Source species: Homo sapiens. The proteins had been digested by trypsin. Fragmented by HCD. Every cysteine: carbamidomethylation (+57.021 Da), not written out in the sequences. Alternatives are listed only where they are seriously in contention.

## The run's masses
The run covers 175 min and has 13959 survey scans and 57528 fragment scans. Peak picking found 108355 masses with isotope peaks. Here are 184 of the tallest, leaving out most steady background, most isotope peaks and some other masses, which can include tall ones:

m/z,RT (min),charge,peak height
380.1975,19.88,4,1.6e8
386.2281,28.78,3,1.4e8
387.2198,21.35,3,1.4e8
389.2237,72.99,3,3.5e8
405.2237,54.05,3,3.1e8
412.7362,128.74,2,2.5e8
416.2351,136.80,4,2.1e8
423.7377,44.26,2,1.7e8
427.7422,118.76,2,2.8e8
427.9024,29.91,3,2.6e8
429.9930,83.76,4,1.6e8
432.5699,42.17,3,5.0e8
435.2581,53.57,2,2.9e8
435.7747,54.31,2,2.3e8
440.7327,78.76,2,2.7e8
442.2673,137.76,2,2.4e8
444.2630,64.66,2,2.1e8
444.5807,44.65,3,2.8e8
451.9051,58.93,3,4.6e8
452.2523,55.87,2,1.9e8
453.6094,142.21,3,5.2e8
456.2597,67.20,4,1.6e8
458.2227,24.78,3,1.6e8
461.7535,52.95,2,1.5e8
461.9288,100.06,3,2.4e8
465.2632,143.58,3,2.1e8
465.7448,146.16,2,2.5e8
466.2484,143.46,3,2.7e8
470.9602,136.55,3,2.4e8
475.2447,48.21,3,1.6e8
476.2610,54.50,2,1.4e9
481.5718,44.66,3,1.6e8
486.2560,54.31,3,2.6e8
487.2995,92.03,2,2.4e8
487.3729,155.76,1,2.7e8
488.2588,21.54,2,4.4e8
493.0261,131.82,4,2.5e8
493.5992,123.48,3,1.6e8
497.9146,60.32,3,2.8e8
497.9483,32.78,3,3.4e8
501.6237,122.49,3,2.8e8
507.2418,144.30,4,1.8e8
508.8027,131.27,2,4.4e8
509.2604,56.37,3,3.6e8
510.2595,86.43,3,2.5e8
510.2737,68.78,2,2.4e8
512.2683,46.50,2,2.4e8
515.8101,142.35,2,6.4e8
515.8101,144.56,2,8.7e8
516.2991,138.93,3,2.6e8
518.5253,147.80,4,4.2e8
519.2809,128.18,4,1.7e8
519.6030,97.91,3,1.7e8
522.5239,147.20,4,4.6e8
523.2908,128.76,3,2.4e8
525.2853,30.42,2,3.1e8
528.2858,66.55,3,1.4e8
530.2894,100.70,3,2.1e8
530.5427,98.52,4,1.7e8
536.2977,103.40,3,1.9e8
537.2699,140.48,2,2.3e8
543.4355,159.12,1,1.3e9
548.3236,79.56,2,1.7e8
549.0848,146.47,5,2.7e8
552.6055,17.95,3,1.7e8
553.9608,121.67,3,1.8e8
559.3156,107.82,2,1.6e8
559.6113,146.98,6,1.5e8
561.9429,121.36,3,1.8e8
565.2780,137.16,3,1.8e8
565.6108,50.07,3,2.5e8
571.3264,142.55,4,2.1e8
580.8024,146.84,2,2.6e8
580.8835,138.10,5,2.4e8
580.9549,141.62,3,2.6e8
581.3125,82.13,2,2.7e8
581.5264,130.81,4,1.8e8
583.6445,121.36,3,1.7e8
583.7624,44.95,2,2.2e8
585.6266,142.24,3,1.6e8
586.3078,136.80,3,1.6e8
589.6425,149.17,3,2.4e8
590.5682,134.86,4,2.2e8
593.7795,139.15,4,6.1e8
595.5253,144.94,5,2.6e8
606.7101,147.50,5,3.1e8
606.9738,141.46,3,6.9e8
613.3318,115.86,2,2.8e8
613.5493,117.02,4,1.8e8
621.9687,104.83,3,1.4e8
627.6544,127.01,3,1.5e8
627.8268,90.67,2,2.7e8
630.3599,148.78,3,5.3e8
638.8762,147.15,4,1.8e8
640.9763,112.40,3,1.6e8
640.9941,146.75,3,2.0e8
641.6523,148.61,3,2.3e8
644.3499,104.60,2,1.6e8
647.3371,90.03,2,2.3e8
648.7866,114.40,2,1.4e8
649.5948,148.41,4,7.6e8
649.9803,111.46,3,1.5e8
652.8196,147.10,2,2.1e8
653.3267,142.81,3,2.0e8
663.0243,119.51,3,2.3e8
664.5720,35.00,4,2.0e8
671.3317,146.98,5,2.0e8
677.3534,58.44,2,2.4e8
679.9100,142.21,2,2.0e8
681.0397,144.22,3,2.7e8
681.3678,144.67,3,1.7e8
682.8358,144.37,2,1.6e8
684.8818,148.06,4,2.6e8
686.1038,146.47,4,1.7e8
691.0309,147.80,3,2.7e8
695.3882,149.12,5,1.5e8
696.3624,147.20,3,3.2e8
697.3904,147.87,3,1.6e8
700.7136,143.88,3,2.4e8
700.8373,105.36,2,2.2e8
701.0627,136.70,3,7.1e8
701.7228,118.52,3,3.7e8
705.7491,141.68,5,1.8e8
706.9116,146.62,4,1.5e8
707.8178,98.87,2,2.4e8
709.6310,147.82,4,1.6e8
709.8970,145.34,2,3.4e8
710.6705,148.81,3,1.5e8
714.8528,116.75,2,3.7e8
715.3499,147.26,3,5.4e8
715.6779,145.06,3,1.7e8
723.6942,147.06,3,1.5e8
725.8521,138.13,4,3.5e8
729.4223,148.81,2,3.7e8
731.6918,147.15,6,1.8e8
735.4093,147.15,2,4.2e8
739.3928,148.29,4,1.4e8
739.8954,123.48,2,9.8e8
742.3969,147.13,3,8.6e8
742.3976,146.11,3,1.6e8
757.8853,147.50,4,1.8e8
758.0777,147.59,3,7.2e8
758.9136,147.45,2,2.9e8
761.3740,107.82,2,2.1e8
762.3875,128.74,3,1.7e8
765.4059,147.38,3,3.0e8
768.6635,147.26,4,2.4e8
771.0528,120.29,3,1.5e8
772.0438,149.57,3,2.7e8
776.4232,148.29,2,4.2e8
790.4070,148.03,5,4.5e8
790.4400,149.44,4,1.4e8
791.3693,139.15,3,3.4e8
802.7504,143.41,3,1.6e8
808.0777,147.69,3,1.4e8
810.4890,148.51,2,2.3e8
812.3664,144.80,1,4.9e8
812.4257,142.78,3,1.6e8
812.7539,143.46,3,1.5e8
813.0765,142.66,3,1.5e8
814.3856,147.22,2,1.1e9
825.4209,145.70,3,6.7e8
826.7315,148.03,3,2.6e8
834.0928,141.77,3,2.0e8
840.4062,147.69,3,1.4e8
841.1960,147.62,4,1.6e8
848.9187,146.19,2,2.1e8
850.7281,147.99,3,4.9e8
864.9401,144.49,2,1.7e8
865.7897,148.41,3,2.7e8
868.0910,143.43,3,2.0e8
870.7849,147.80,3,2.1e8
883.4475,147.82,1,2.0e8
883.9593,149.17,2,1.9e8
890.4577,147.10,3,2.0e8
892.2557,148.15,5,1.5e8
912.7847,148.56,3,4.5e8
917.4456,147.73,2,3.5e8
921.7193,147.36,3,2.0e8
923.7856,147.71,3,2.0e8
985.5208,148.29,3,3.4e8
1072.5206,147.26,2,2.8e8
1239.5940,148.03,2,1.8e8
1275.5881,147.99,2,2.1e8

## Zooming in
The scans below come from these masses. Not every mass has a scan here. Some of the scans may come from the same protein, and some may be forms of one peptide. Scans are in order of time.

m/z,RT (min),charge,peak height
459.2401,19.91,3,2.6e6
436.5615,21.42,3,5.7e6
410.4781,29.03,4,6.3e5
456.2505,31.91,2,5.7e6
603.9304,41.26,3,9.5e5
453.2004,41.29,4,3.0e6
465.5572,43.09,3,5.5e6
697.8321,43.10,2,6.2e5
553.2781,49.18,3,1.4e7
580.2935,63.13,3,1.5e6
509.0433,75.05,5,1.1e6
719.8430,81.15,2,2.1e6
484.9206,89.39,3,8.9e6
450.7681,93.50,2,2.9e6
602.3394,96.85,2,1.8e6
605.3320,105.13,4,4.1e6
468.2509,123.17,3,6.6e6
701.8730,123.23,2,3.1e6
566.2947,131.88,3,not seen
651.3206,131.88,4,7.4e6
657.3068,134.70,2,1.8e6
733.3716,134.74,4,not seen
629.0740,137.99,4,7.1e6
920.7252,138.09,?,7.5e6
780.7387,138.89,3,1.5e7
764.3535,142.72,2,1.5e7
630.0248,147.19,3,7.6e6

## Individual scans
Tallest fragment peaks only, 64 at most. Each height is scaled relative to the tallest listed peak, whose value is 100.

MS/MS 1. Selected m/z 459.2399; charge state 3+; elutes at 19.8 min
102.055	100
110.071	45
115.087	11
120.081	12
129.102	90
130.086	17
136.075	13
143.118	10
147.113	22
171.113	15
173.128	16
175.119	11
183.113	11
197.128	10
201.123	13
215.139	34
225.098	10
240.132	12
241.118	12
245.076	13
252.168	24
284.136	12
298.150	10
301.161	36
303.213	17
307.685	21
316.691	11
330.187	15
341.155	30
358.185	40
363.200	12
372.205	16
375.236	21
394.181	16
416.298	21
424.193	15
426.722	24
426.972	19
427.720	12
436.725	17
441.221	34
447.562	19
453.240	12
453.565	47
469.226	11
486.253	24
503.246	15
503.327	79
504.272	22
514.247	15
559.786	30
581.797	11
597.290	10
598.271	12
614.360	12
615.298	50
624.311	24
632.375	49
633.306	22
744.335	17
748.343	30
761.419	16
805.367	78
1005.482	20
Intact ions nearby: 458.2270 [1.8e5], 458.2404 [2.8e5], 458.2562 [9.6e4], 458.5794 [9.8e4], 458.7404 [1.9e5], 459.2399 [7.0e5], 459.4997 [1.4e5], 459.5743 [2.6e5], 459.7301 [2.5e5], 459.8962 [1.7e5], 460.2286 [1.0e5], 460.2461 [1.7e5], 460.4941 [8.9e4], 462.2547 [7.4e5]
Assigned peaks:
147.113 y1
303.213 y2
416.298 y3
503.327 y4
252.168 y4(2+)
632.375 y5
316.691 y5(2+)
761.419 y6
1005.482 y8
503.246 y8(2+)
559.786 y9(2+)
624.311 y10(2+)
486.253 b4
615.298 b5
744.335 b6
129.102 y1-H2O
130.086 y1-NH3
614.360 y5-H2O
307.685 y5-H2O(2+)
372.205 y6-H2O(2+)
436.725 y7-H2O(2+)
240.132 b2-H2O
241.118 b2-NH3
469.226 b4-NH3
597.290 b5-H2O
598.271 b5-NH3
453.240 parent-H2O(3+)
453.565 parent-NH3(3+)
173.128 SI-CO internal
183.113 SI-H2O internal
201.123 SI internal
245.076 DE internal
102.055 immonium E
Putative peptide: KELDEEESIRK
Probability correct: 99%
Alternatives: n/a
From: KIF-binding protein (KIFBP, Q96EK5)

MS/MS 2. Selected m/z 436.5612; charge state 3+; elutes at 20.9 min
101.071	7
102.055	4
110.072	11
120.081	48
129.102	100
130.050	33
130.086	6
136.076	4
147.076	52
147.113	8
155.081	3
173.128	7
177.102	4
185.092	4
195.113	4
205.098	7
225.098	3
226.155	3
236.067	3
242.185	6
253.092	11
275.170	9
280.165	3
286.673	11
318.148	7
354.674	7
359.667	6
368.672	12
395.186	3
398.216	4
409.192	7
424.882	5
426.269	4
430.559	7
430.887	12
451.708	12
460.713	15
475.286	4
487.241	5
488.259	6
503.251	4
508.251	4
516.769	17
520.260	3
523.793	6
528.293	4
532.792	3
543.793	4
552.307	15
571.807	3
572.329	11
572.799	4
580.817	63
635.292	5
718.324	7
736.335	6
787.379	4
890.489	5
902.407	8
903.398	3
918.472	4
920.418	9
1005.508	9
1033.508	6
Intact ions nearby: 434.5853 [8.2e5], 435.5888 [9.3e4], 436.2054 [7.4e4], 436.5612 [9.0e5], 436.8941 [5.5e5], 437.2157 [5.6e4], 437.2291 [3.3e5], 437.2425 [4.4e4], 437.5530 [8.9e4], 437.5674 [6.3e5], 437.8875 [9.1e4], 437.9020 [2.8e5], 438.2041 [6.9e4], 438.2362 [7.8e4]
Assigned peaks:
147.076 y1
275.170 y2
475.286 y4
286.673 y5(2+)
528.293 y9(2+)
398.216 y10(3+)
253.092 b2
409.192 b3
205.098 b3(2+)
635.292 b5
318.148 b5(2+)
736.335 b6
368.672 b6(2+)
920.418 b8
460.713 b8(2+)
1033.508 b9
130.050 y1-NH3
718.324 b6-H2O
359.667 b6-H2O(2+)
902.407 b8-H2O
903.398 b8-NH3
451.708 b8-H2O(2+)
508.251 b9-H2O(2+)
225.098 a2
1005.508 a9
430.559 parent-H2O(3+)
430.887 parent-NH3(3+)
185.092 PS internal
242.185 IK internal
426.269 PSIK internal
520.260 HRPE internal
101.071 immonium Q
102.055 immonium E
110.072 immonium H
Putative peptide: DHRPETPSIKQ
Probability correct: 99%
Alternatives: n/a
From: PH and SEC7 domain-containing protein 3 (PSD3, Q9NYI0)

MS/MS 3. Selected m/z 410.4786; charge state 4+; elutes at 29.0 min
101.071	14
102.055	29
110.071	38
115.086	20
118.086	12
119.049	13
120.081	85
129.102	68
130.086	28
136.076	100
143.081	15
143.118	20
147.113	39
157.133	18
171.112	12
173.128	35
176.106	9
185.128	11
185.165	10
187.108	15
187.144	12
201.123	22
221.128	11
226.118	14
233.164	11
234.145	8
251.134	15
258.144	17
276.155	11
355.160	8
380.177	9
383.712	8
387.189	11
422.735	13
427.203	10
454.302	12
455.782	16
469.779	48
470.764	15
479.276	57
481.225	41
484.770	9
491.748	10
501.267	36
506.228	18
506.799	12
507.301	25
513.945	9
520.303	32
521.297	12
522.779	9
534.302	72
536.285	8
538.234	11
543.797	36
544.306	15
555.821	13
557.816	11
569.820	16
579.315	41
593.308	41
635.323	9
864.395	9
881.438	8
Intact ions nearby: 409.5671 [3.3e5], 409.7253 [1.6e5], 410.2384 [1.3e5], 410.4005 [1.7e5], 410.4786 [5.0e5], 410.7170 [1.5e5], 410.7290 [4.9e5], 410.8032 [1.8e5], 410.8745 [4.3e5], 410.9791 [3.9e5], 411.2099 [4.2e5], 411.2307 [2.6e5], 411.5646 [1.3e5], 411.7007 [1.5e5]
Assigned peaks:
147.113 y1
276.155 y2
501.267 y4
251.134 y4(2+)
513.945 y13(3+)
469.779 b8(2+)
534.302 b9(2+)
569.820 b10(2+)
129.102 y1-H2O
130.086 y1-NH3
258.144 y2-H2O
387.189 y3-NH3
185.165 a2
355.160 PQE internal
101.071 immonium Q
102.055 immonium E
Putative peptide: VLRGLRNEEAPQEK
Probability correct: 90%
Alternatives: n/a
From: Regulating synaptic membrane exocytosis protein 2 (RIMS2, Q9UQ26)

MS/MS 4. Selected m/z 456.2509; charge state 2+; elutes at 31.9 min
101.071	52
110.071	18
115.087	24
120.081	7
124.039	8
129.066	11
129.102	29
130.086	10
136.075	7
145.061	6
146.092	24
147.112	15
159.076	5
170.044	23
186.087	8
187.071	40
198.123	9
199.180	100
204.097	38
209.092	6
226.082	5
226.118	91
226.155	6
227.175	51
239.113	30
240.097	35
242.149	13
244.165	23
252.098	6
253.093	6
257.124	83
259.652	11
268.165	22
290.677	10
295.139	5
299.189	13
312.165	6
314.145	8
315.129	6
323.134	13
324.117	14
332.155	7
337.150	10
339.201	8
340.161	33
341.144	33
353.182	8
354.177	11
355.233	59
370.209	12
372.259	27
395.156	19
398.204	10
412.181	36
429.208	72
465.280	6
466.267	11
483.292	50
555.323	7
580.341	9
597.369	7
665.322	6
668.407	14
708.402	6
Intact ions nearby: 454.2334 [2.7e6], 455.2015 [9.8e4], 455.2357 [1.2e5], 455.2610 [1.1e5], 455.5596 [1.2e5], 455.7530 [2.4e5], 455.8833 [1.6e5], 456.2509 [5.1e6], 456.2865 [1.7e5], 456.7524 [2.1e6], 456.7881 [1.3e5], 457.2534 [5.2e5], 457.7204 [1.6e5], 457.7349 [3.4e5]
Assigned peaks:
204.097 y2
332.155 y3
429.208 y4
227.175 b2
355.233 b3
483.292 b4
580.341 b5
708.402 b6
186.087 y2-H2O
187.071 y2-NH3
314.145 y3-H2O
315.129 y3-NH3
412.181 y4-NH3
465.280 b4-H2O
466.267 b4-NH3
199.180 a2
340.161 PQN internal
354.177 QQP internal
370.209 IQQ internal
101.071 immonium Q
Putative peptide: LIQQPQNA
Probability correct: 98%
Alternatives: n/a
From: 4-aminobutyrate aminotransferase, mitochondrial (ABAT, P80404)

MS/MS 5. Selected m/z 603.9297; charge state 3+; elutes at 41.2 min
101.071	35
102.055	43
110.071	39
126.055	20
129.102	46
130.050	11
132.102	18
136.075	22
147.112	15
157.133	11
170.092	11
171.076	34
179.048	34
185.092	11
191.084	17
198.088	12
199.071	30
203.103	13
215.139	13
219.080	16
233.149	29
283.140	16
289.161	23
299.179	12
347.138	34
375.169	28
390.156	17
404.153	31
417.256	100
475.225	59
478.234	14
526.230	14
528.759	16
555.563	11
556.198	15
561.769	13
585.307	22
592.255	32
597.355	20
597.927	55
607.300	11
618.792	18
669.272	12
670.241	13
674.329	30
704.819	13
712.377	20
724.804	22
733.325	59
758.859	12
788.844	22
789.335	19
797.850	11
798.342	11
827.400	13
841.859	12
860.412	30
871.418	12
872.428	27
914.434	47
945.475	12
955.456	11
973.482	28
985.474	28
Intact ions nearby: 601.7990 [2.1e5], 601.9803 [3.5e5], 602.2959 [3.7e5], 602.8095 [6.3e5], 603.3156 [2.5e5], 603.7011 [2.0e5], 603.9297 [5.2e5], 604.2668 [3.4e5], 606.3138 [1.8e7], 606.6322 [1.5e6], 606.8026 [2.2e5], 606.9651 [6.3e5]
Assigned peaks:
147.112 y1
597.355 y4
299.179 y4(2+)
712.377 y5
827.400 y6
914.434 y7
985.474 y8
561.769 y9(2+)
618.792 y10(2+)
704.819 y12(2+)
733.325 y13(2+)
797.850 y14(2+)
129.102 y1-H2O
724.804 y13-NH3(2+)
788.844 y14-H2O(2+)
789.335 y14-NH3(2+)
198.088 b2-H2O
199.071 b2-NH3
556.198 b6-H2O
670.241 b7-H2O
404.153 b8-H2O(2+)
101.071 a1
597.927 parent-H2O(3+)
102.055 immonium E
110.071 immonium H
Putative peptide: QSEGGDNHASDDFFRK
Probability correct: 99%
Alternatives: n/a
From: 4-aminobutyrate aminotransferase, mitochondrial (ABAT, P80404)

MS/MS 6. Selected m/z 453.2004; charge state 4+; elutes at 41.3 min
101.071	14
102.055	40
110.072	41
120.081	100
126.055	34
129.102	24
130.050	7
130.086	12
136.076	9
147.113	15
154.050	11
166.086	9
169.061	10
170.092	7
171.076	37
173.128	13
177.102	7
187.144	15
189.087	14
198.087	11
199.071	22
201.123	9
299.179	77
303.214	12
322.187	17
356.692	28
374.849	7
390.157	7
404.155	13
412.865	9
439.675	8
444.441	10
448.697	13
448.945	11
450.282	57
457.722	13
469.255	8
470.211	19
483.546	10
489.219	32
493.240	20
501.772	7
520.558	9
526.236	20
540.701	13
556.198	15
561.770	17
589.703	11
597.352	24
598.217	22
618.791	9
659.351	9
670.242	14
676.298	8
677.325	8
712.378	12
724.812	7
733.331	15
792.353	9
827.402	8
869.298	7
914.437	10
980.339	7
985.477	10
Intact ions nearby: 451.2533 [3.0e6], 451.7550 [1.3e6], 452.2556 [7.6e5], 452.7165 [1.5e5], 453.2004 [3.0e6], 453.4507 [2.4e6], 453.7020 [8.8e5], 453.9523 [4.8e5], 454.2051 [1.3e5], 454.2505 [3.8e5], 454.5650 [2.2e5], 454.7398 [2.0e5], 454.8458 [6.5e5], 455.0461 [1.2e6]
The same neutral mass as scan 5, in a different charge state and at about the same time. Recurring here: that scan's y4(2+), y5, y6, y7, y8, y9(2+), y10(2+) and y13(2+).
Assigned peaks:
147.113 y1
303.214 y2
450.282 y3
597.352 y4
299.179 y4(2+)
712.378 y5
356.692 y5(2+)
827.402 y6
914.437 y7
457.722 y7(2+)
985.477 y8
493.240 y8(2+)
561.770 y9(2+)
374.849 y9(3+)
618.791 y10(2+)
412.865 y10(3+)
676.298 y11(2+)
470.211 y12(3+)
733.331 y13(2+)
489.219 y13(3+)
129.102 y1-H2O
130.086 y1-NH3
724.812 y13-NH3(2+)
198.087 b2-H2O
199.071 b2-NH3
556.198 b6-H2O
670.242 b7-H2O
404.155 b8-H2O(2+)
439.675 b9-H2O(2+)
540.701 b11-H2O(2+)
598.217 b12-H2O(2+)
101.071 a1
448.697 parent-H2O(4+)
448.945 parent-NH3(4+)
102.055 immonium E
110.072 immonium H
120.081 immonium F
Putative peptide: QSEGGDNHASDDFFRK
Probability correct: 99%
Alternatives: n/a
From: 4-aminobutyrate aminotransferase, mitochondrial (ABAT, P80404)

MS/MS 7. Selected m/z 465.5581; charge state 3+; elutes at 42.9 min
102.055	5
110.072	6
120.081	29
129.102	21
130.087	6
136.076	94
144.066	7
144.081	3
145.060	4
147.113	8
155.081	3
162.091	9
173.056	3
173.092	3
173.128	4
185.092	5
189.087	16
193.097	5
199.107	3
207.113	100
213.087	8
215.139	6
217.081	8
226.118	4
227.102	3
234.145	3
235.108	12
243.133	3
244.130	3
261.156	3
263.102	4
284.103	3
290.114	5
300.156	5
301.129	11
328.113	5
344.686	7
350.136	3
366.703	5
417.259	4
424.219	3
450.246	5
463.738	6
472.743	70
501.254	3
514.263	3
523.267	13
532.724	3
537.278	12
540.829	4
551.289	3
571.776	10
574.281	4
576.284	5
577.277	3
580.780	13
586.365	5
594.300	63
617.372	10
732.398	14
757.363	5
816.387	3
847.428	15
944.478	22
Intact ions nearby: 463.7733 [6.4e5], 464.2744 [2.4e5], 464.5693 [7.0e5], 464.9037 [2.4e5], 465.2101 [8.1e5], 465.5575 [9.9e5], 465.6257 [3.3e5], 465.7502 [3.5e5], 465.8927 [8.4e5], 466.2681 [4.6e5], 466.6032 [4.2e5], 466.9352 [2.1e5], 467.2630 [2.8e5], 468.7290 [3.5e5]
Assigned peaks:
147.113 y1
261.156 y2
417.259 y3
617.372 y5
732.398 y6
366.703 y6(2+)
847.428 y7
424.219 y7(2+)
944.478 y8
472.743 y8(2+)
523.267 y9(2+)
580.780 y10(2+)
235.108 b2
350.136 b3
129.102 y1-H2O
130.087 y1-NH3
244.130 y2-NH3
463.738 y8-H2O(2+)
514.263 y9-H2O(2+)
571.776 y10-H2O(2+)
207.113 a2
185.092 PD-CO internal
189.087 DT-CO internal
199.107 TP internal
213.087 PD internal
217.081 DT internal
263.102 FD internal
328.113 PDD internal
120.081 immonium F
Putative peptide: SFDTPDDSIRNK
Probability correct: 99%
Alternatives: n/a
From: 4-aminobutyrate aminotransferase, mitochondrial (ABAT, P80404)

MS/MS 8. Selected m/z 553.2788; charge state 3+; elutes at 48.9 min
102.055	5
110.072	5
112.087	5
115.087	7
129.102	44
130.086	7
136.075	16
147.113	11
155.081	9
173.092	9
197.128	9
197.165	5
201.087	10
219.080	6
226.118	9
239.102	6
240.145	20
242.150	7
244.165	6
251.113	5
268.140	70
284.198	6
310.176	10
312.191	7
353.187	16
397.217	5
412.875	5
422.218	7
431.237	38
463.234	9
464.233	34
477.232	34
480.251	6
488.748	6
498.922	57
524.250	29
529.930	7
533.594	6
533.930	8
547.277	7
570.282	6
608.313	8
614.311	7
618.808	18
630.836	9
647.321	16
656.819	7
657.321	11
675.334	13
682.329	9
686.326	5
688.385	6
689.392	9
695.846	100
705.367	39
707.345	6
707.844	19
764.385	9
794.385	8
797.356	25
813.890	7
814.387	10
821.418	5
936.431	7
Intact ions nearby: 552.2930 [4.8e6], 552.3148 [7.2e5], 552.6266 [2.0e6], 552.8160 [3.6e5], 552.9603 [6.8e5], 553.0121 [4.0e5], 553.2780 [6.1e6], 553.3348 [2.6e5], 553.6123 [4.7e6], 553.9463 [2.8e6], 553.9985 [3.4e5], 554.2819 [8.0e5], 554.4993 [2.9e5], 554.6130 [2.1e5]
Assigned peaks: nothing assigned
Putative peptide: unassigned

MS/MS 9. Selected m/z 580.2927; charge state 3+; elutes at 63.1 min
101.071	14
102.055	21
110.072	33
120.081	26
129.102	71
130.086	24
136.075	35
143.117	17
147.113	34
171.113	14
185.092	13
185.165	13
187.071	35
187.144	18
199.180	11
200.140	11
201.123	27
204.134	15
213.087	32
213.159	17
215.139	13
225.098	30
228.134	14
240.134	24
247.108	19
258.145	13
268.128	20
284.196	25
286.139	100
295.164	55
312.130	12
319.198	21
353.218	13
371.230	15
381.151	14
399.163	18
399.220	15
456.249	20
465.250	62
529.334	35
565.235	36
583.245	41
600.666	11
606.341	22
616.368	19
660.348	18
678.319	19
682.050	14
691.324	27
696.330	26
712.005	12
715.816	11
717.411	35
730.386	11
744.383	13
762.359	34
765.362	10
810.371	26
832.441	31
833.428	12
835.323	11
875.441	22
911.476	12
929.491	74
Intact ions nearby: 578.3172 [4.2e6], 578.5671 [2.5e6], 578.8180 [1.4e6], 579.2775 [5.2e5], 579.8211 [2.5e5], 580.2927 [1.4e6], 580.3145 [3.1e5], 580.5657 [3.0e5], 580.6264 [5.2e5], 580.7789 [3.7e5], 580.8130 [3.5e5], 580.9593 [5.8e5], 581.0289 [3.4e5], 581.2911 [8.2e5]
Assigned peaks:
147.113 y1
319.198 y3
529.334 y5
616.368 y6
717.411 y7
832.441 y8
929.491 y9
465.250 y9(2+)
225.098 b2
312.130 b3
399.163 b4
583.245 b6
696.330 b7
810.371 b8
129.102 y1-H2O
130.086 y1-NH3
200.140 y2-H2O
201.123 y2-NH3
911.476 y9-H2O
456.249 y9-H2O(2+)
381.151 b4-H2O
565.235 b6-H2O
678.319 b7-H2O
185.092 SP internal
187.144 IT-CO internal
213.087 PD internal
215.139 IT internal
228.134 LN internal
268.128 TSP-H2O internal
286.139 TSP internal
110.072 immonium H
Putative peptide: SHSSPSLNPDTSPITAK
Probability correct: 99%
Alternatives: n/a
From: PH and SEC7 domain-containing protein 3 (PSD3, Q9NYI0)

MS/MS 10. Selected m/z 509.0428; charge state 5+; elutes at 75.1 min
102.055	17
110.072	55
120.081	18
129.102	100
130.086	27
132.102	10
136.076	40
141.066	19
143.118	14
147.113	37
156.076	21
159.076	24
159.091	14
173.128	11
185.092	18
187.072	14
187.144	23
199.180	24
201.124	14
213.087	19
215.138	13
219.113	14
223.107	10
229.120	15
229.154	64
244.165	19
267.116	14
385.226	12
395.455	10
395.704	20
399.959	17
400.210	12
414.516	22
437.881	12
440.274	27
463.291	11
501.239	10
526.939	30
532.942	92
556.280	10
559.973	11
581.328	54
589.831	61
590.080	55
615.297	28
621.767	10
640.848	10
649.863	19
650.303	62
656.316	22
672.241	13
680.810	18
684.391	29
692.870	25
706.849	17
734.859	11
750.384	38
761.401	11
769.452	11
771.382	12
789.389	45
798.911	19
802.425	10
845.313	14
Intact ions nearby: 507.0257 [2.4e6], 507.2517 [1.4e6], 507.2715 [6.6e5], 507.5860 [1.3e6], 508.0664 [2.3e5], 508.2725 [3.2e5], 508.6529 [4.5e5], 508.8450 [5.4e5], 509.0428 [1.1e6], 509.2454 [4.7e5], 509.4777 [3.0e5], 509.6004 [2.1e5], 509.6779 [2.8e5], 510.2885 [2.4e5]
Assigned peaks:
147.113 y1
684.391 y5
463.291 y7(2+)
692.870 y11(2+)
750.384 y12(2+)
798.911 y13(2+)
532.942 y13(3+)
845.313 b8
129.102 y1-H2O
130.086 y1-NH3
102.055 immonium E
110.072 immonium H
120.081 immonium F
Putative peptide: GDVEEDEAVPDSEQDIKPRFHK with an M+1 precursor
Probability correct: 90%
Alternatives: n/a
From: Transportin-2 (TNPO2, O14787)

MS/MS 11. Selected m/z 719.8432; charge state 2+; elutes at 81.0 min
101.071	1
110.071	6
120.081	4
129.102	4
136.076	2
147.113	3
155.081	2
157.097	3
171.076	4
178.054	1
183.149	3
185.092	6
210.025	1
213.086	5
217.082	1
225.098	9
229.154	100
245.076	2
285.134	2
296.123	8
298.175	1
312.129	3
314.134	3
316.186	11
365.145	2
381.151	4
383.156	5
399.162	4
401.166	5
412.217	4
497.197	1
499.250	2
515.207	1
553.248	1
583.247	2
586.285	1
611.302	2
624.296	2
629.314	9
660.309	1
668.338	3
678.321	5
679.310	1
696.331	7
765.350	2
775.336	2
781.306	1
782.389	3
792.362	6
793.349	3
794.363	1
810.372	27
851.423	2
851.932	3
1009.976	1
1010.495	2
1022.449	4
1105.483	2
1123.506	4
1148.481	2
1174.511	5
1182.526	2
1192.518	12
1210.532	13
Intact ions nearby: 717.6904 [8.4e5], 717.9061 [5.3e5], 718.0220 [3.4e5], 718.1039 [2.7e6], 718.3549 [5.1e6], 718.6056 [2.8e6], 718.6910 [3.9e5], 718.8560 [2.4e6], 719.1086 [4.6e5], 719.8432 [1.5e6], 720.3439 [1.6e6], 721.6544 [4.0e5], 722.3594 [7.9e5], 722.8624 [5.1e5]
Relative to scan 9, the neutral mass is about 300.18 Da lighter. The peaks in common include that scan's b2, b3, b4, b6, b7 and b8. Shifted by that mass: that scan's y5 to 229.154 (y2 here), y6 to 316.186 (y3 here), y9 to 629.314 (y6 here).
Assigned peaks:
229.154 y2
316.186 y3
629.314 y6
225.098 b2
312.129 b3
399.162 b4
583.247 b6
696.331 b7
810.372 b8
1022.449 b10
1123.506 b11
1210.532 b12
298.175 y3-H2O
611.302 y6-H2O
381.151 b4-H2O
678.321 b7-H2O
792.362 b8-H2O
793.349 b8-NH3
1105.483 b11-H2O
553.248 b11-H2O(2+)
1192.518 b12-H2O
668.338 a7
157.097 SP-CO internal
185.092 SP internal
213.086 PD internal
217.082 DT internal
296.123 PDT-H2O internal
314.134 PDT internal
401.166 PDTS internal
412.217 PSLN internal
624.296 PSLNPD internal
110.071 immonium H
Putative peptide: SHSSPSLNPDTSPI
Probability correct: 99%
Alternatives: n/a
From: PH and SEC7 domain-containing protein 3 (PSD3, Q9NYI0)

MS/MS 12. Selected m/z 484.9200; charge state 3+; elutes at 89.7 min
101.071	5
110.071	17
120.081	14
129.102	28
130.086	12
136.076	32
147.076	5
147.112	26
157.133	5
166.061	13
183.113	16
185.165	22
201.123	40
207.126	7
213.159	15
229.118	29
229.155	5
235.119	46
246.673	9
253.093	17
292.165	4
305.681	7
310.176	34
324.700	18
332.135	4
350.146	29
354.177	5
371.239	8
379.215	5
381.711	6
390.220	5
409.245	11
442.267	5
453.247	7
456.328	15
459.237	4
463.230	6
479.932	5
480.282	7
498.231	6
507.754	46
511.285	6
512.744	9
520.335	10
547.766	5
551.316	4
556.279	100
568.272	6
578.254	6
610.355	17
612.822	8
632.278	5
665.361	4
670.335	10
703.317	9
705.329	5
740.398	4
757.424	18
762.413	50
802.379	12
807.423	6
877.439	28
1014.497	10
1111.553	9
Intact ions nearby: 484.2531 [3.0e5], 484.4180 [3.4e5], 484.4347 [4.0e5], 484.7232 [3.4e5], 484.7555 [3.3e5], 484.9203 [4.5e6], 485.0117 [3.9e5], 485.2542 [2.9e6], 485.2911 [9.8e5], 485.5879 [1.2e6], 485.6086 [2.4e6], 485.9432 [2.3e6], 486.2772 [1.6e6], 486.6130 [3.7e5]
Assigned peaks:
147.112 y1
310.176 y2
409.245 y3
480.282 y4
551.316 y5
665.361 y6
762.413 y7
381.711 y7(2+)
877.439 y8
1014.497 y9
507.754 y9(2+)
1111.553 y10
556.279 y10(2+)
612.822 y11(2+)
670.335 y12(2+)
229.118 b2
129.102 y1-H2O
130.086 y1-NH3
292.165 y2-H2O
147.076 y2-NH3(2+)
547.766 y10-NH3(2+)
201.123 a2
207.126 PH-CO internal
235.119 PH internal
253.093 HD internal
350.146 PHD internal
354.177 PNAA internal
453.247 PNAAV internal
463.230 DIPH internal
632.278 PHDPNA internal
110.071 immonium H
136.076 immonium Y
Putative peptide: LDIPHDPNAAVYK
Probability correct: 99%
Alternatives: n/a
From: PH and SEC7 domain-containing protein 3 (PSD3, Q9NYI0)

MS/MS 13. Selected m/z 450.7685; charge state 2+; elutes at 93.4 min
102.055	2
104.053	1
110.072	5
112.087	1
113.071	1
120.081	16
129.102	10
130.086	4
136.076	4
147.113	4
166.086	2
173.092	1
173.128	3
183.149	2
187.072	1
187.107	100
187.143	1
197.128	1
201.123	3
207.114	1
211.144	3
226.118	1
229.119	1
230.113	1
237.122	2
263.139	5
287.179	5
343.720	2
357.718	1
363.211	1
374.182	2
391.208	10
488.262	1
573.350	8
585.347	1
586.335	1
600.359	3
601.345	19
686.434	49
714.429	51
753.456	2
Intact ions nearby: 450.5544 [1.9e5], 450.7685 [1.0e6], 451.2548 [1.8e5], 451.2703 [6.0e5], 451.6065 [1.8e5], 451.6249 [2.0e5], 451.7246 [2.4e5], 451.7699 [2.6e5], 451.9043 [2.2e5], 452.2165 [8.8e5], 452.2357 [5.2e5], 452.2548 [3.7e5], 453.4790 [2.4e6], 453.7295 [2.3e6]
Assigned peaks:
187.107 y2
753.456 y7
391.208 b3
488.262 b4
601.345 b5
714.429 b6
357.718 b6(2+)
374.182 b3-NH3
207.114 a2
363.211 a3
573.350 a5
686.434 a6
183.149 PL-CO internal
211.144 PL internal
112.087 immonium R-NH3
120.081 immonium F
Putative peptide: FSRPLLPA
Probability correct: 95%
Alternatives: n/a
From: PH and SEC7 domain-containing protein 3 (PSD3, Q9NYI0)

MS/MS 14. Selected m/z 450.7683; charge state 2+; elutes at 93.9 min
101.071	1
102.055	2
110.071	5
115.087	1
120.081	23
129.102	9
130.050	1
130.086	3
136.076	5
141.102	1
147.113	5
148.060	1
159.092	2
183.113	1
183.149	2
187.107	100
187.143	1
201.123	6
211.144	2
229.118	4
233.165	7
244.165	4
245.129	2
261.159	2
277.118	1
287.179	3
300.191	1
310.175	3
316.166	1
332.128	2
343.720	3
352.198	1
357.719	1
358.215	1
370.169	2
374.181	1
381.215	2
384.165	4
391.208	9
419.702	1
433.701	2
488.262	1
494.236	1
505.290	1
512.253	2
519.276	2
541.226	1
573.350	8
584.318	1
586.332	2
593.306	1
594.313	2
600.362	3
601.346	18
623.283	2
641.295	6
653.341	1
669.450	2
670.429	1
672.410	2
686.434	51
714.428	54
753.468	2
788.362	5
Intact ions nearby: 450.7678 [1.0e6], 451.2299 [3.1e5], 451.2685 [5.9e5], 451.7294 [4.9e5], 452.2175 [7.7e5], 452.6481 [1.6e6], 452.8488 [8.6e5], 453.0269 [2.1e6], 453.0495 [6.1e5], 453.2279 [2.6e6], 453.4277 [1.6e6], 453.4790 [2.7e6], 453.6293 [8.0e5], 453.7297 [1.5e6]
Same precursor as scan 13. Shared peaks include that scan's b3, b4, b5, b6, b6(2+), y2 and y7.
Assigned peaks:
187.107 y2
300.191 y3
753.468 y7
391.208 b3
488.262 b4
601.346 b5
714.428 b6
357.719 b6(2+)
374.181 b3-NH3
584.318 b5-NH3
573.350 a5
686.434 a6
183.149 PL-CO internal
211.144 PL internal
120.081 immonium F
Putative peptide: FSRPLLPA
Probability correct: 95%
Alternatives: n/a
From: PH and SEC7 domain-containing protein 3 (PSD3, Q9NYI0)

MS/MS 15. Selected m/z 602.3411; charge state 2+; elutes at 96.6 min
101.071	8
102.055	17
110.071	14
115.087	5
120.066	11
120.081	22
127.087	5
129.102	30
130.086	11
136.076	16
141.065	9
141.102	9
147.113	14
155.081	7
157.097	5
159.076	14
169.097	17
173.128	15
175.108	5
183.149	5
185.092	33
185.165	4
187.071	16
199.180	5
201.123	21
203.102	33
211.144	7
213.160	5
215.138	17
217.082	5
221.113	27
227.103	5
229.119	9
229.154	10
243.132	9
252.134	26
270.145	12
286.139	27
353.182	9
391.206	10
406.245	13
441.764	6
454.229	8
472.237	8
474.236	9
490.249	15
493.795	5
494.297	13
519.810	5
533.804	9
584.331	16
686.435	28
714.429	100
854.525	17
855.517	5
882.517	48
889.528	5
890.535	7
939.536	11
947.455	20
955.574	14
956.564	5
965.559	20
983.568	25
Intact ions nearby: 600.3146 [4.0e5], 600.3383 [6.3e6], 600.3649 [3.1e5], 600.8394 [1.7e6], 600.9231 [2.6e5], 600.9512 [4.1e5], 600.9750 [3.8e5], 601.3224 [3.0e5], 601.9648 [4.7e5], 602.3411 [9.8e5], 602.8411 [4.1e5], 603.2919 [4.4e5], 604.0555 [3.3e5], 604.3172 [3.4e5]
Relative to scan 13, the neutral mass is about 303.15 Da heavier. Recurring here: scan 13's b3 and b6. Moved by the same mass: that scan's y2 to 490.249 (y5 here).
Assigned peaks:
120.066 y1
221.113 y2
490.249 y5
391.206 b3
714.429 b6
406.245 b7(2+)
882.517 b8
441.764 b8(2+)
983.568 b9
102.055 y1-H2O
203.102 y2-H2O
472.237 y5-H2O
965.559 b9-H2O
533.804 b10-H2O(2+)
686.435 a6
854.525 a8
955.574 a9
252.134 PAT-H2O internal
270.145 PAT internal
120.081 immonium F
Putative peptide: FSRPLLPATTT
Probability correct: 99%
Alternatives: n/a
From: PH and SEC7 domain-containing protein 3 (PSD3, Q9NYI0)

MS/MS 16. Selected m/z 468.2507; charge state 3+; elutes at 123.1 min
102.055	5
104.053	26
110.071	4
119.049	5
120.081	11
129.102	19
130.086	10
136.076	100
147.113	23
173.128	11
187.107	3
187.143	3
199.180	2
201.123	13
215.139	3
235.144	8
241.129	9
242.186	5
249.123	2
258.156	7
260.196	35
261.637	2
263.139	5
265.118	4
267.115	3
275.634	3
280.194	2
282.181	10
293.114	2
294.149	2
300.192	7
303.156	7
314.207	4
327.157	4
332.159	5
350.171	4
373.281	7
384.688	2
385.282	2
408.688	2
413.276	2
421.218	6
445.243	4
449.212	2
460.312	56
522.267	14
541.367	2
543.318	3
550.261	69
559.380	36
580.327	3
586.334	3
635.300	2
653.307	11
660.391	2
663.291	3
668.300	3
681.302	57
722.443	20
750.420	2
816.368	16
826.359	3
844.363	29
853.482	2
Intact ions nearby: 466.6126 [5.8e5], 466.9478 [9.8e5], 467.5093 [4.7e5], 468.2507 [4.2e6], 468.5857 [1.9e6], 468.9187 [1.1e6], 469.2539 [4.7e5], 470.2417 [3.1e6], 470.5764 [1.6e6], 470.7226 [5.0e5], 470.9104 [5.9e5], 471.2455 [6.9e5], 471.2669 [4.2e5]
Assigned peaks:
147.113 y1
260.196 y2
373.281 y3
187.143 y3(2+)
460.312 y4
559.380 y5
280.194 y5(2+)
722.443 y6
853.482 y7
258.156 b2
421.218 b3
550.261 b4
275.634 b4(2+)
681.302 b5
844.363 b6
129.102 y1-H2O
130.086 y1-NH3
242.186 y2-H2O
541.367 y5-H2O
241.129 b2-NH3
663.291 b5-H2O
826.359 b6-H2O
522.267 a4
653.307 a5
816.368 a6
173.128 SI-CO internal
187.107 VS internal
201.123 SI internal
235.144 YV-CO internal
263.139 YV internal
265.118 YE-CO internal
282.181 VSI-H2O internal
293.114 YE internal
300.192 VSI internal
314.207 SIL internal
332.159 YVS-H2O internal
350.171 YVS internal
413.276 VSIL internal
449.212 RYE internal
102.055 immonium E
104.053 immonium M
136.076 immonium Y
Putative peptide: TRYEMYVSILK
Probability correct: 99%
Alternatives: n/a
From: PH and SEC7 domain-containing protein 3 (PSD3, Q9NYI0)

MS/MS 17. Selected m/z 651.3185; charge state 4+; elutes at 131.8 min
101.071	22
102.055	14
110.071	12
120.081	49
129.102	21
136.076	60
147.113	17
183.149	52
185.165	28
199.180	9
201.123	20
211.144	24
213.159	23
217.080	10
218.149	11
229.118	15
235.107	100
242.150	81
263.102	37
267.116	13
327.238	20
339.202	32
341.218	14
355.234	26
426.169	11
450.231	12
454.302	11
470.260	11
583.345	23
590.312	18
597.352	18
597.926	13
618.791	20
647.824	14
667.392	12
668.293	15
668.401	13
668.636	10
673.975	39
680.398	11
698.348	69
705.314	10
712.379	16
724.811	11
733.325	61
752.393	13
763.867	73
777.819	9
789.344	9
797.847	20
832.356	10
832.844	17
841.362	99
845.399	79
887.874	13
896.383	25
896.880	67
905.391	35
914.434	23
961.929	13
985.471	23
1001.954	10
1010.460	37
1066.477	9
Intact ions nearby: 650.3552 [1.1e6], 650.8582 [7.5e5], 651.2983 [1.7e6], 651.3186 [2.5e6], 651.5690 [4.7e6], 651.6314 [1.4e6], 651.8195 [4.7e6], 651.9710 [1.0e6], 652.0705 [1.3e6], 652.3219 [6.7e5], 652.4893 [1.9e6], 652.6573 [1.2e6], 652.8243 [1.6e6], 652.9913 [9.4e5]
Compared with scan 6, the neutral mass is about 792.47 Da heavier. Shared peaks include that scan's y1, y4, y5, y7, y8, y10(2+) and y13(2+).
Assigned peaks:
147.113 y1
597.352 y4
712.379 y5
914.434 y7
985.471 y8
618.791 y10(2+)
733.325 y13(2+)
797.847 y14(2+)
841.362 y15(2+)
905.391 y16(2+)
961.929 y17(2+)
1010.460 y18(2+)
673.975 y18(3+)
242.150 b3
355.234 b4
454.302 b5
583.345 b6
680.398 b7
129.102 y1-H2O
724.811 y13-NH3(2+)
832.356 y15-H2O(2+)
832.844 y15-NH3(2+)
896.383 y16-H2O(2+)
896.880 y16-NH3(2+)
1001.954 y18-NH3(2+)
1066.477 y19-NH3(2+)
101.071 a2
327.238 a4
183.149 PI-CO internal
185.165 IV-CO internal
201.123 VE-CO internal
211.144 PI internal
213.159 IV internal
217.080 SE internal
229.118 VE internal
235.107 DF-CO internal
263.102 DF internal
339.202 PIQ internal
102.055 immonium E
110.071 immonium H
120.081 immonium F
Putative peptide: AGIIVEPIQSEGGDNHASDDFFRK
Probability correct: 99%
Alternatives: n/a
From: 4-aminobutyrate aminotransferase, mitochondrial (ABAT, P80404)

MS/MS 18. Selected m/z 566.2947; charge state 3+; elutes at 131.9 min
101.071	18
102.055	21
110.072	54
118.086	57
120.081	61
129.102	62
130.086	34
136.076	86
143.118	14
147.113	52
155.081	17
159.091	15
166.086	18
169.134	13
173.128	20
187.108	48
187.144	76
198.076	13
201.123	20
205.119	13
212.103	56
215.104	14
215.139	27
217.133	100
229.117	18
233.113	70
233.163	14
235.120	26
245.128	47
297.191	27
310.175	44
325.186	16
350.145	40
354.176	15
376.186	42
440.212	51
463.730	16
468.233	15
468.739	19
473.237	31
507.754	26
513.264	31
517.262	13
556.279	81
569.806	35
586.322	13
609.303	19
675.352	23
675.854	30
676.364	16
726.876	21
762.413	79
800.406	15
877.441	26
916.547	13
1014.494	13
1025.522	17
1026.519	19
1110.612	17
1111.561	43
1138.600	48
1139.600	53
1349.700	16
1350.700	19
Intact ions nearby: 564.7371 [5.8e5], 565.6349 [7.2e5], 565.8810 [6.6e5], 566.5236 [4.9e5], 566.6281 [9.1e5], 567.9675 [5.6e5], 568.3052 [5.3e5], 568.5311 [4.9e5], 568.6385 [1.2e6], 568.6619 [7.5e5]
Compared with scan 12, this peptide measures about 244.12 Da heavier. Shared peaks include scan 12's y1, y2, y7, y8, y9, y9(2+), y10 and y10(2+). Shifted by that mass: scan 12's b2 to 473.237 (b4 here).
Assigned peaks:
147.113 y1
310.175 y2
762.413 y7
877.441 y8
1014.494 y9
507.754 y9(2+)
1111.561 y10
556.279 y10(2+)
726.876 y13(2+)
800.406 y14(2+)
245.128 b2
473.237 b4
586.322 b5
468.233 b8(2+)
609.303 b11(2+)
129.102 y1-H2O
130.086 y1-NH3
217.133 a2
201.123 LD-CO internal
212.103 PN internal
229.117 LD internal
235.120 PH internal
350.145 PHD internal
354.176 PNAA internal
376.186 FLD internal
110.072 immonium H
120.081 immonium F
136.076 immonium Y
Putative peptide: PFLDIPHDPNAAVYK
Probability correct: 99%
Alternatives: n/a
From: PH and SEC7 domain-containing protein 3 (PSD3, Q9NYI0)

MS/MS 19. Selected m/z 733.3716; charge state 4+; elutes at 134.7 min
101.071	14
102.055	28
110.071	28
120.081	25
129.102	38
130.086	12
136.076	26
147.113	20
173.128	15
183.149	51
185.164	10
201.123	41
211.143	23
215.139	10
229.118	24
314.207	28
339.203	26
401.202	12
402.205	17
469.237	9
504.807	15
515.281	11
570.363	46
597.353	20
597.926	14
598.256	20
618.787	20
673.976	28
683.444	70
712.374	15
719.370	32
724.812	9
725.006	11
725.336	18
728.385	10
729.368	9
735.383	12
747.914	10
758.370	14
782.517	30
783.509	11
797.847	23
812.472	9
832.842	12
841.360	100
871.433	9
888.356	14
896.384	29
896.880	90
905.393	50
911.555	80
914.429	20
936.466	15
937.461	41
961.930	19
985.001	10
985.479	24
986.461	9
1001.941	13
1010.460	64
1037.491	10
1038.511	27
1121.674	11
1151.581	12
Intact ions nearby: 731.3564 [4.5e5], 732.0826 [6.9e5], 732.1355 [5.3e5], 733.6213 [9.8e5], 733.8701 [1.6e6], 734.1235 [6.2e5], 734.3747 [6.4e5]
Relative to scan 17, the neutral mass is about 328.21 Da heavier. Recurring here: that scan's y8, y10(2+), y14(2+), y15(2+), y16(2+), y17(2+), y18(2+) and y18(3+). Shifted by that mass: that scan's b3 to 570.363 (b6 here), b4 to 683.444 (b7 here), b5 to 782.517 (b8 here), b6 to 911.555 (b9 here).
Assigned peaks:
147.113 y1
597.353 y4
712.374 y5
914.429 y7
985.479 y8
618.787 y10(2+)
797.847 y14(2+)
841.360 y15(2+)
905.393 y16(2+)
961.930 y17(2+)
1010.460 y18(2+)
673.976 y18(3+)
570.363 b6
683.444 b7
782.517 b8
911.555 b9
504.807 b10(2+)
1121.674 b11
129.102 y1-H2O
130.086 y1-NH3
724.812 y13-NH3(2+)
832.842 y15-NH3(2+)
896.384 y16-H2O(2+)
896.880 y16-NH3(2+)
1001.941 y18-NH3(2+)
173.128 TV-CO internal
183.149 PI-CO internal
201.123 TV internal
211.143 PI internal
229.118 VE internal
339.203 PIQ internal
101.071 immonium Q
102.055 immonium E
110.071 immonium H
120.081 immonium F
Putative peptide: KTVAGIIVEPIQSEGGDNHASDDFFRK
Probability correct: 99%
Alternatives: n/a
From: 4-aminobutyrate aminotransferase, mitochondrial (ABAT, P80404)

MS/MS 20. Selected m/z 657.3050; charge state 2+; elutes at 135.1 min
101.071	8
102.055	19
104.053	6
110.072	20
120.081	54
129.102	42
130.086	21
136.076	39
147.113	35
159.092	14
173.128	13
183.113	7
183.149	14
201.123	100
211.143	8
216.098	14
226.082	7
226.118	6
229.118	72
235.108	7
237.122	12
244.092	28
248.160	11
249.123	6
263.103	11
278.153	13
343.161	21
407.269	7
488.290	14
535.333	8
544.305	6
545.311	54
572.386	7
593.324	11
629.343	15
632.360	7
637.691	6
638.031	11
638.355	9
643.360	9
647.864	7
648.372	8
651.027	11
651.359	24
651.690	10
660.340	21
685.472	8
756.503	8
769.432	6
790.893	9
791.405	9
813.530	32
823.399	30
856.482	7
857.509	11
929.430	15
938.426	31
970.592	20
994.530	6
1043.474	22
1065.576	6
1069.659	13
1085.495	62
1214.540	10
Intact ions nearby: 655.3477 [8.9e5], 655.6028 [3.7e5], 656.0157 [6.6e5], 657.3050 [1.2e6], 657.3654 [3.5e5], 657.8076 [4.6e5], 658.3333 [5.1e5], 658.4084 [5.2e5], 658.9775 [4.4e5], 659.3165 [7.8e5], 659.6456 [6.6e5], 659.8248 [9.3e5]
Assigned peaks:
147.113 y1
278.153 y2
488.290 y4
545.311 y5
660.340 y6
823.399 y7
938.426 y8
1085.495 y9
1214.540 y10
229.118 b2
129.102 y1-H2O
130.086 y1-NH3
201.123 a2
183.149 PL-CO internal
211.143 PL internal
235.108 FD-CO internal
263.103 FD internal
102.055 immonium E
104.053 immonium M
120.081 immonium F
136.076 immonium Y
Putative peptide: VEFDYDGPLMK
Probability correct: 99%
Alternatives: n/a
From: 4-aminobutyrate aminotransferase, mitochondrial (ABAT, P80404)

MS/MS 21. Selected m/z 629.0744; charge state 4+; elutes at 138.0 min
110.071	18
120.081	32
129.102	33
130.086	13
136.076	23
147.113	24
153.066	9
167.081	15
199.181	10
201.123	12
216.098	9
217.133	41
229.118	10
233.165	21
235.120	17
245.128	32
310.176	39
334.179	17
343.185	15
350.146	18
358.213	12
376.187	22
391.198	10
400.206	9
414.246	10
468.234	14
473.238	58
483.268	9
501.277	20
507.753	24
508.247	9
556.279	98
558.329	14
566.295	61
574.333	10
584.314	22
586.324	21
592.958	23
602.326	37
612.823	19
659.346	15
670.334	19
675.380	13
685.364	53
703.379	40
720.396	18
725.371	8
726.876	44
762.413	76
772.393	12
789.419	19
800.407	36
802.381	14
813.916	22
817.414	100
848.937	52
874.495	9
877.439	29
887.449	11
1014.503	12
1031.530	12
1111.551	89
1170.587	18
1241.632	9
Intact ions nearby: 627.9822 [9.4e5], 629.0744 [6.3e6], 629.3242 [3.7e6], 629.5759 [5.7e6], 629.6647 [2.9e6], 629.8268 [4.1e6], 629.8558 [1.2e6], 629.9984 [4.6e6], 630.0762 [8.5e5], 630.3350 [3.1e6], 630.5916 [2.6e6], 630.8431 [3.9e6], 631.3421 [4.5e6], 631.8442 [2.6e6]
Against scan 18, the neutral mass is about 816.41 Da heavier. Recurring here: scan 18's y7, y8, y9, y9(2+), y10, y10(2+), y13(2+) and y14(2+).
Assigned peaks:
147.113 y1
310.176 y2
762.413 y7
877.439 y8
1014.503 y9
507.753 y9(2+)
1111.551 y10
556.279 y10(2+)
612.823 y11(2+)
670.334 y12(2+)
726.876 y13(2+)
800.407 y14(2+)
848.937 y15(2+)
566.295 y15(3+)
414.246 b4
501.277 b5
602.326 b6
703.379 b7
817.414 b8
129.102 y1-H2O
130.086 y1-NH3
483.268 b5-H2O
584.314 b6-H2O
685.364 b7-H2O
343.185 b7-H2O(2+)
400.206 b8-H2O(2+)
574.333 a6
675.380 a7
789.419 a8
201.123 LD-CO internal
216.098 TN internal
217.133 PF-CO internal
229.118 LD internal
235.120 PH internal
245.128 PF internal
350.146 PHD internal
358.213 PFL internal
376.187 FLD internal
473.238 PFLD internal
586.324 PFLDI internal
110.071 immonium H
120.081 immonium F
136.076 immonium Y
Putative peptide: SRIGSTTNPFLDIPHDPNAAVYK
Probability correct: 99%
Alternatives: n/a
From: PH and SEC7 domain-containing protein 3 (PSD3, Q9NYI0)

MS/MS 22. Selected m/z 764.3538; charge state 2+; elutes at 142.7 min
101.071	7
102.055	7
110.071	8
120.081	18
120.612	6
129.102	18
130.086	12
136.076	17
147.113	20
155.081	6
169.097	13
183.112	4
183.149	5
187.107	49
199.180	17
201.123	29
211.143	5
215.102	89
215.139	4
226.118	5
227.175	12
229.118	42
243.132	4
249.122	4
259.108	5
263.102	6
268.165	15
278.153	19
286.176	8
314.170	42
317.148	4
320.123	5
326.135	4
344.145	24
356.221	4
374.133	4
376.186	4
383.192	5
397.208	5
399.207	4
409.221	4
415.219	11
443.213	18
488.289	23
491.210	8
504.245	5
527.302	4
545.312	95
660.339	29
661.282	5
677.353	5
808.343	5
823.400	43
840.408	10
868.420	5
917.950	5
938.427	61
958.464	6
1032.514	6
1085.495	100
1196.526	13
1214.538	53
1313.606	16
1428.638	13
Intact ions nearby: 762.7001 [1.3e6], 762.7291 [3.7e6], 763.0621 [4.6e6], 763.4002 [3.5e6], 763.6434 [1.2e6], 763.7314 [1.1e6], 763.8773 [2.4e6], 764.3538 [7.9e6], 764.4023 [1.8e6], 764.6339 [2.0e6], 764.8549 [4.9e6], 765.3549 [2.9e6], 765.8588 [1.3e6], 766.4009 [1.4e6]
Relative to scan 20, the neutral mass is about 214.10 Da heavier. Recurring here: that scan's y2, y4, y5, y6, y7, y8, y9 and y10. Moved by the same mass: that scan's b2 to 443.213 (b4 here).
Assigned peaks:
147.113 y1
278.153 y2
488.289 y4
545.312 y5
660.339 y6
823.400 y7
938.427 y8
1085.495 y9
1214.538 y10
1313.606 y11
1428.638 y12
215.102 b2
314.170 b3
443.213 b4
129.102 y1-H2O
130.086 y1-NH3
1196.526 y10-H2O
187.107 a2
286.176 a3
415.219 a4
155.081 GP internal
183.149 PL-CO internal
201.123 VE-CO internal
211.143 PL internal
229.118 VE internal
263.102 FD internal
268.165 GPL internal
326.135 DVE-H2O internal
344.145 DVE internal
376.186 VEF internal
383.192 DGPL internal
399.207 GPLM internal
491.210 DVEF internal
102.055 immonium E
120.081 immonium F
136.076 immonium Y
Putative peptide: VDVEFDYDGPLMK
Probability correct: 99%
Alternatives: n/a
From: 4-aminobutyrate aminotransferase, mitochondrial (ABAT, P80404)

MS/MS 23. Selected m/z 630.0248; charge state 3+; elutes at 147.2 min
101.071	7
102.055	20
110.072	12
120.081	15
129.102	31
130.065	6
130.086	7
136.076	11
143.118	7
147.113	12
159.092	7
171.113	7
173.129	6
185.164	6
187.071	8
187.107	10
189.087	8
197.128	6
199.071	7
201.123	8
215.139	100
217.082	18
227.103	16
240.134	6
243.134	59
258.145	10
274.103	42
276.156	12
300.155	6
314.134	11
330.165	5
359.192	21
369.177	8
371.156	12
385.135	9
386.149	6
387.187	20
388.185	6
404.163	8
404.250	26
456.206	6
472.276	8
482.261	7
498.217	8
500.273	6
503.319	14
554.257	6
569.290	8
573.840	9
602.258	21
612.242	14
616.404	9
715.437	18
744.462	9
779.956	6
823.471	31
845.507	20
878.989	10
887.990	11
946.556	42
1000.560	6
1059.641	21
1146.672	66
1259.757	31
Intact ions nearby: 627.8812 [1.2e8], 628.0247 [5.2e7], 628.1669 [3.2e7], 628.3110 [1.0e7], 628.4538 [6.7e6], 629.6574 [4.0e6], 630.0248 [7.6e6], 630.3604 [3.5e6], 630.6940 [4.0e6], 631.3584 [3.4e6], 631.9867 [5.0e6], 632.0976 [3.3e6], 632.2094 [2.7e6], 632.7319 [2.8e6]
Assigned peaks:
147.113 y1
276.156 y2
404.250 y3
503.319 y4
616.404 y5
744.462 y6
845.507 y7
946.556 y8
1059.641 y9
1146.672 y10
573.840 y10(2+)
1259.757 y11
715.437 y13(2+)
779.956 y14(2+)
823.471 y15(2+)
887.990 y16(2+)
243.134 b2
330.165 b3
129.102 y1-H2O
130.086 y1-NH3
258.145 y2-H2O
878.989 y16-H2O(2+)
498.217 b5-H2O
215.139 a2
143.118 GL-CO internal
171.113 GL internal
173.129 LS-CO internal
187.071 EG internal
189.087 ES-CO internal
199.071 ES-H2O internal
201.123 LS internal
217.082 ES internal
274.103 SEG internal
300.155 EGL internal
387.187 SEGL internal
101.071 immonium Q
102.055 immonium E
Putative peptide: IESEGLLSLTTQLVKEK
Probability correct: 99%
Alternatives: n/a
From: Small ribosomal subunit protein mS27 (MRPS27, Q92552)

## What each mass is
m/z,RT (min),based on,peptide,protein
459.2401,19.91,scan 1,KELDEEESIRK,KIFBP
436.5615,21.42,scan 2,DHRPETPSIKQ,PSD3
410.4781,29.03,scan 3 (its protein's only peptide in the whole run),VLRGLRNEEAPQEK,RIMS2 (rests on one peptide)
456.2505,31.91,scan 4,LIQQPQNA,ABAT
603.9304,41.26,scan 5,QSEGGDNHASDDFFRK,ABAT
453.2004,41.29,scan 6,QSEGGDNHASDDFFRK,ABAT
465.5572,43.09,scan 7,SFDTPDDSIRNK,ABAT
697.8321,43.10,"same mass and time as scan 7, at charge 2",SFDTPDDSIRNK,ABAT
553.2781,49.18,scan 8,unknown,-
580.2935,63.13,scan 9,SHSSPSLNPDTSPITAK,PSD3
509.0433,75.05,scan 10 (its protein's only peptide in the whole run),GDVEEDEAVPDSEQDIKPRFHK with an M+1 precursor,TNPO2 (rests on one peptide)
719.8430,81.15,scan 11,SHSSPSLNPDTSPI,PSD3
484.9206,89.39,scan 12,LDIPHDPNAAVYK,PSD3
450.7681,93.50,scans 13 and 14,FSRPLLPA,PSD3
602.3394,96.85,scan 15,FSRPLLPATTT,PSD3
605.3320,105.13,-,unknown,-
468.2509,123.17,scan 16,TRYEMYVSILK,PSD3
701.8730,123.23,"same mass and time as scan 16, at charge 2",TRYEMYVSILK,PSD3
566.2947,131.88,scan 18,PFLDIPHDPNAAVYK,PSD3
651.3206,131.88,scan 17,AGIIVEPIQSEGGDNHASDDFFRK,ABAT
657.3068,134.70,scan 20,VEFDYDGPLMK,ABAT
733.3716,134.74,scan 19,KTVAGIIVEPIQSEGGDNHASDDFFRK,ABAT
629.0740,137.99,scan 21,SRIGSTTNPFLDIPHDPNAAVYK,PSD3
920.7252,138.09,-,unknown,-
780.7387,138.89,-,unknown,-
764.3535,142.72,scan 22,VDVEFDYDGPLMK,ABAT
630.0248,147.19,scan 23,IESEGLLSLTTQLVKEK,MRPS27

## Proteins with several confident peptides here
- Scans 2, 9, 11, 12, 13, 14, 15, 16, 18 and 21: 9 peptides of PH and SEC7 domain-containing protein 3 (PSD3, Q9NYI0). These scans cover residues 766-788, 915-925, 979-989, 1009-1025 and 1035-1045 of its 1048 residues.
- Scans 4, 5, 6, 7, 17, 19, 20 and 22: 7 peptides of 4-aminobutyrate aminotransferase, mitochondrial (ABAT, P80404). These scans cover residues 35-47, 115-122, 285-311 and 441-452 of its 500 residues.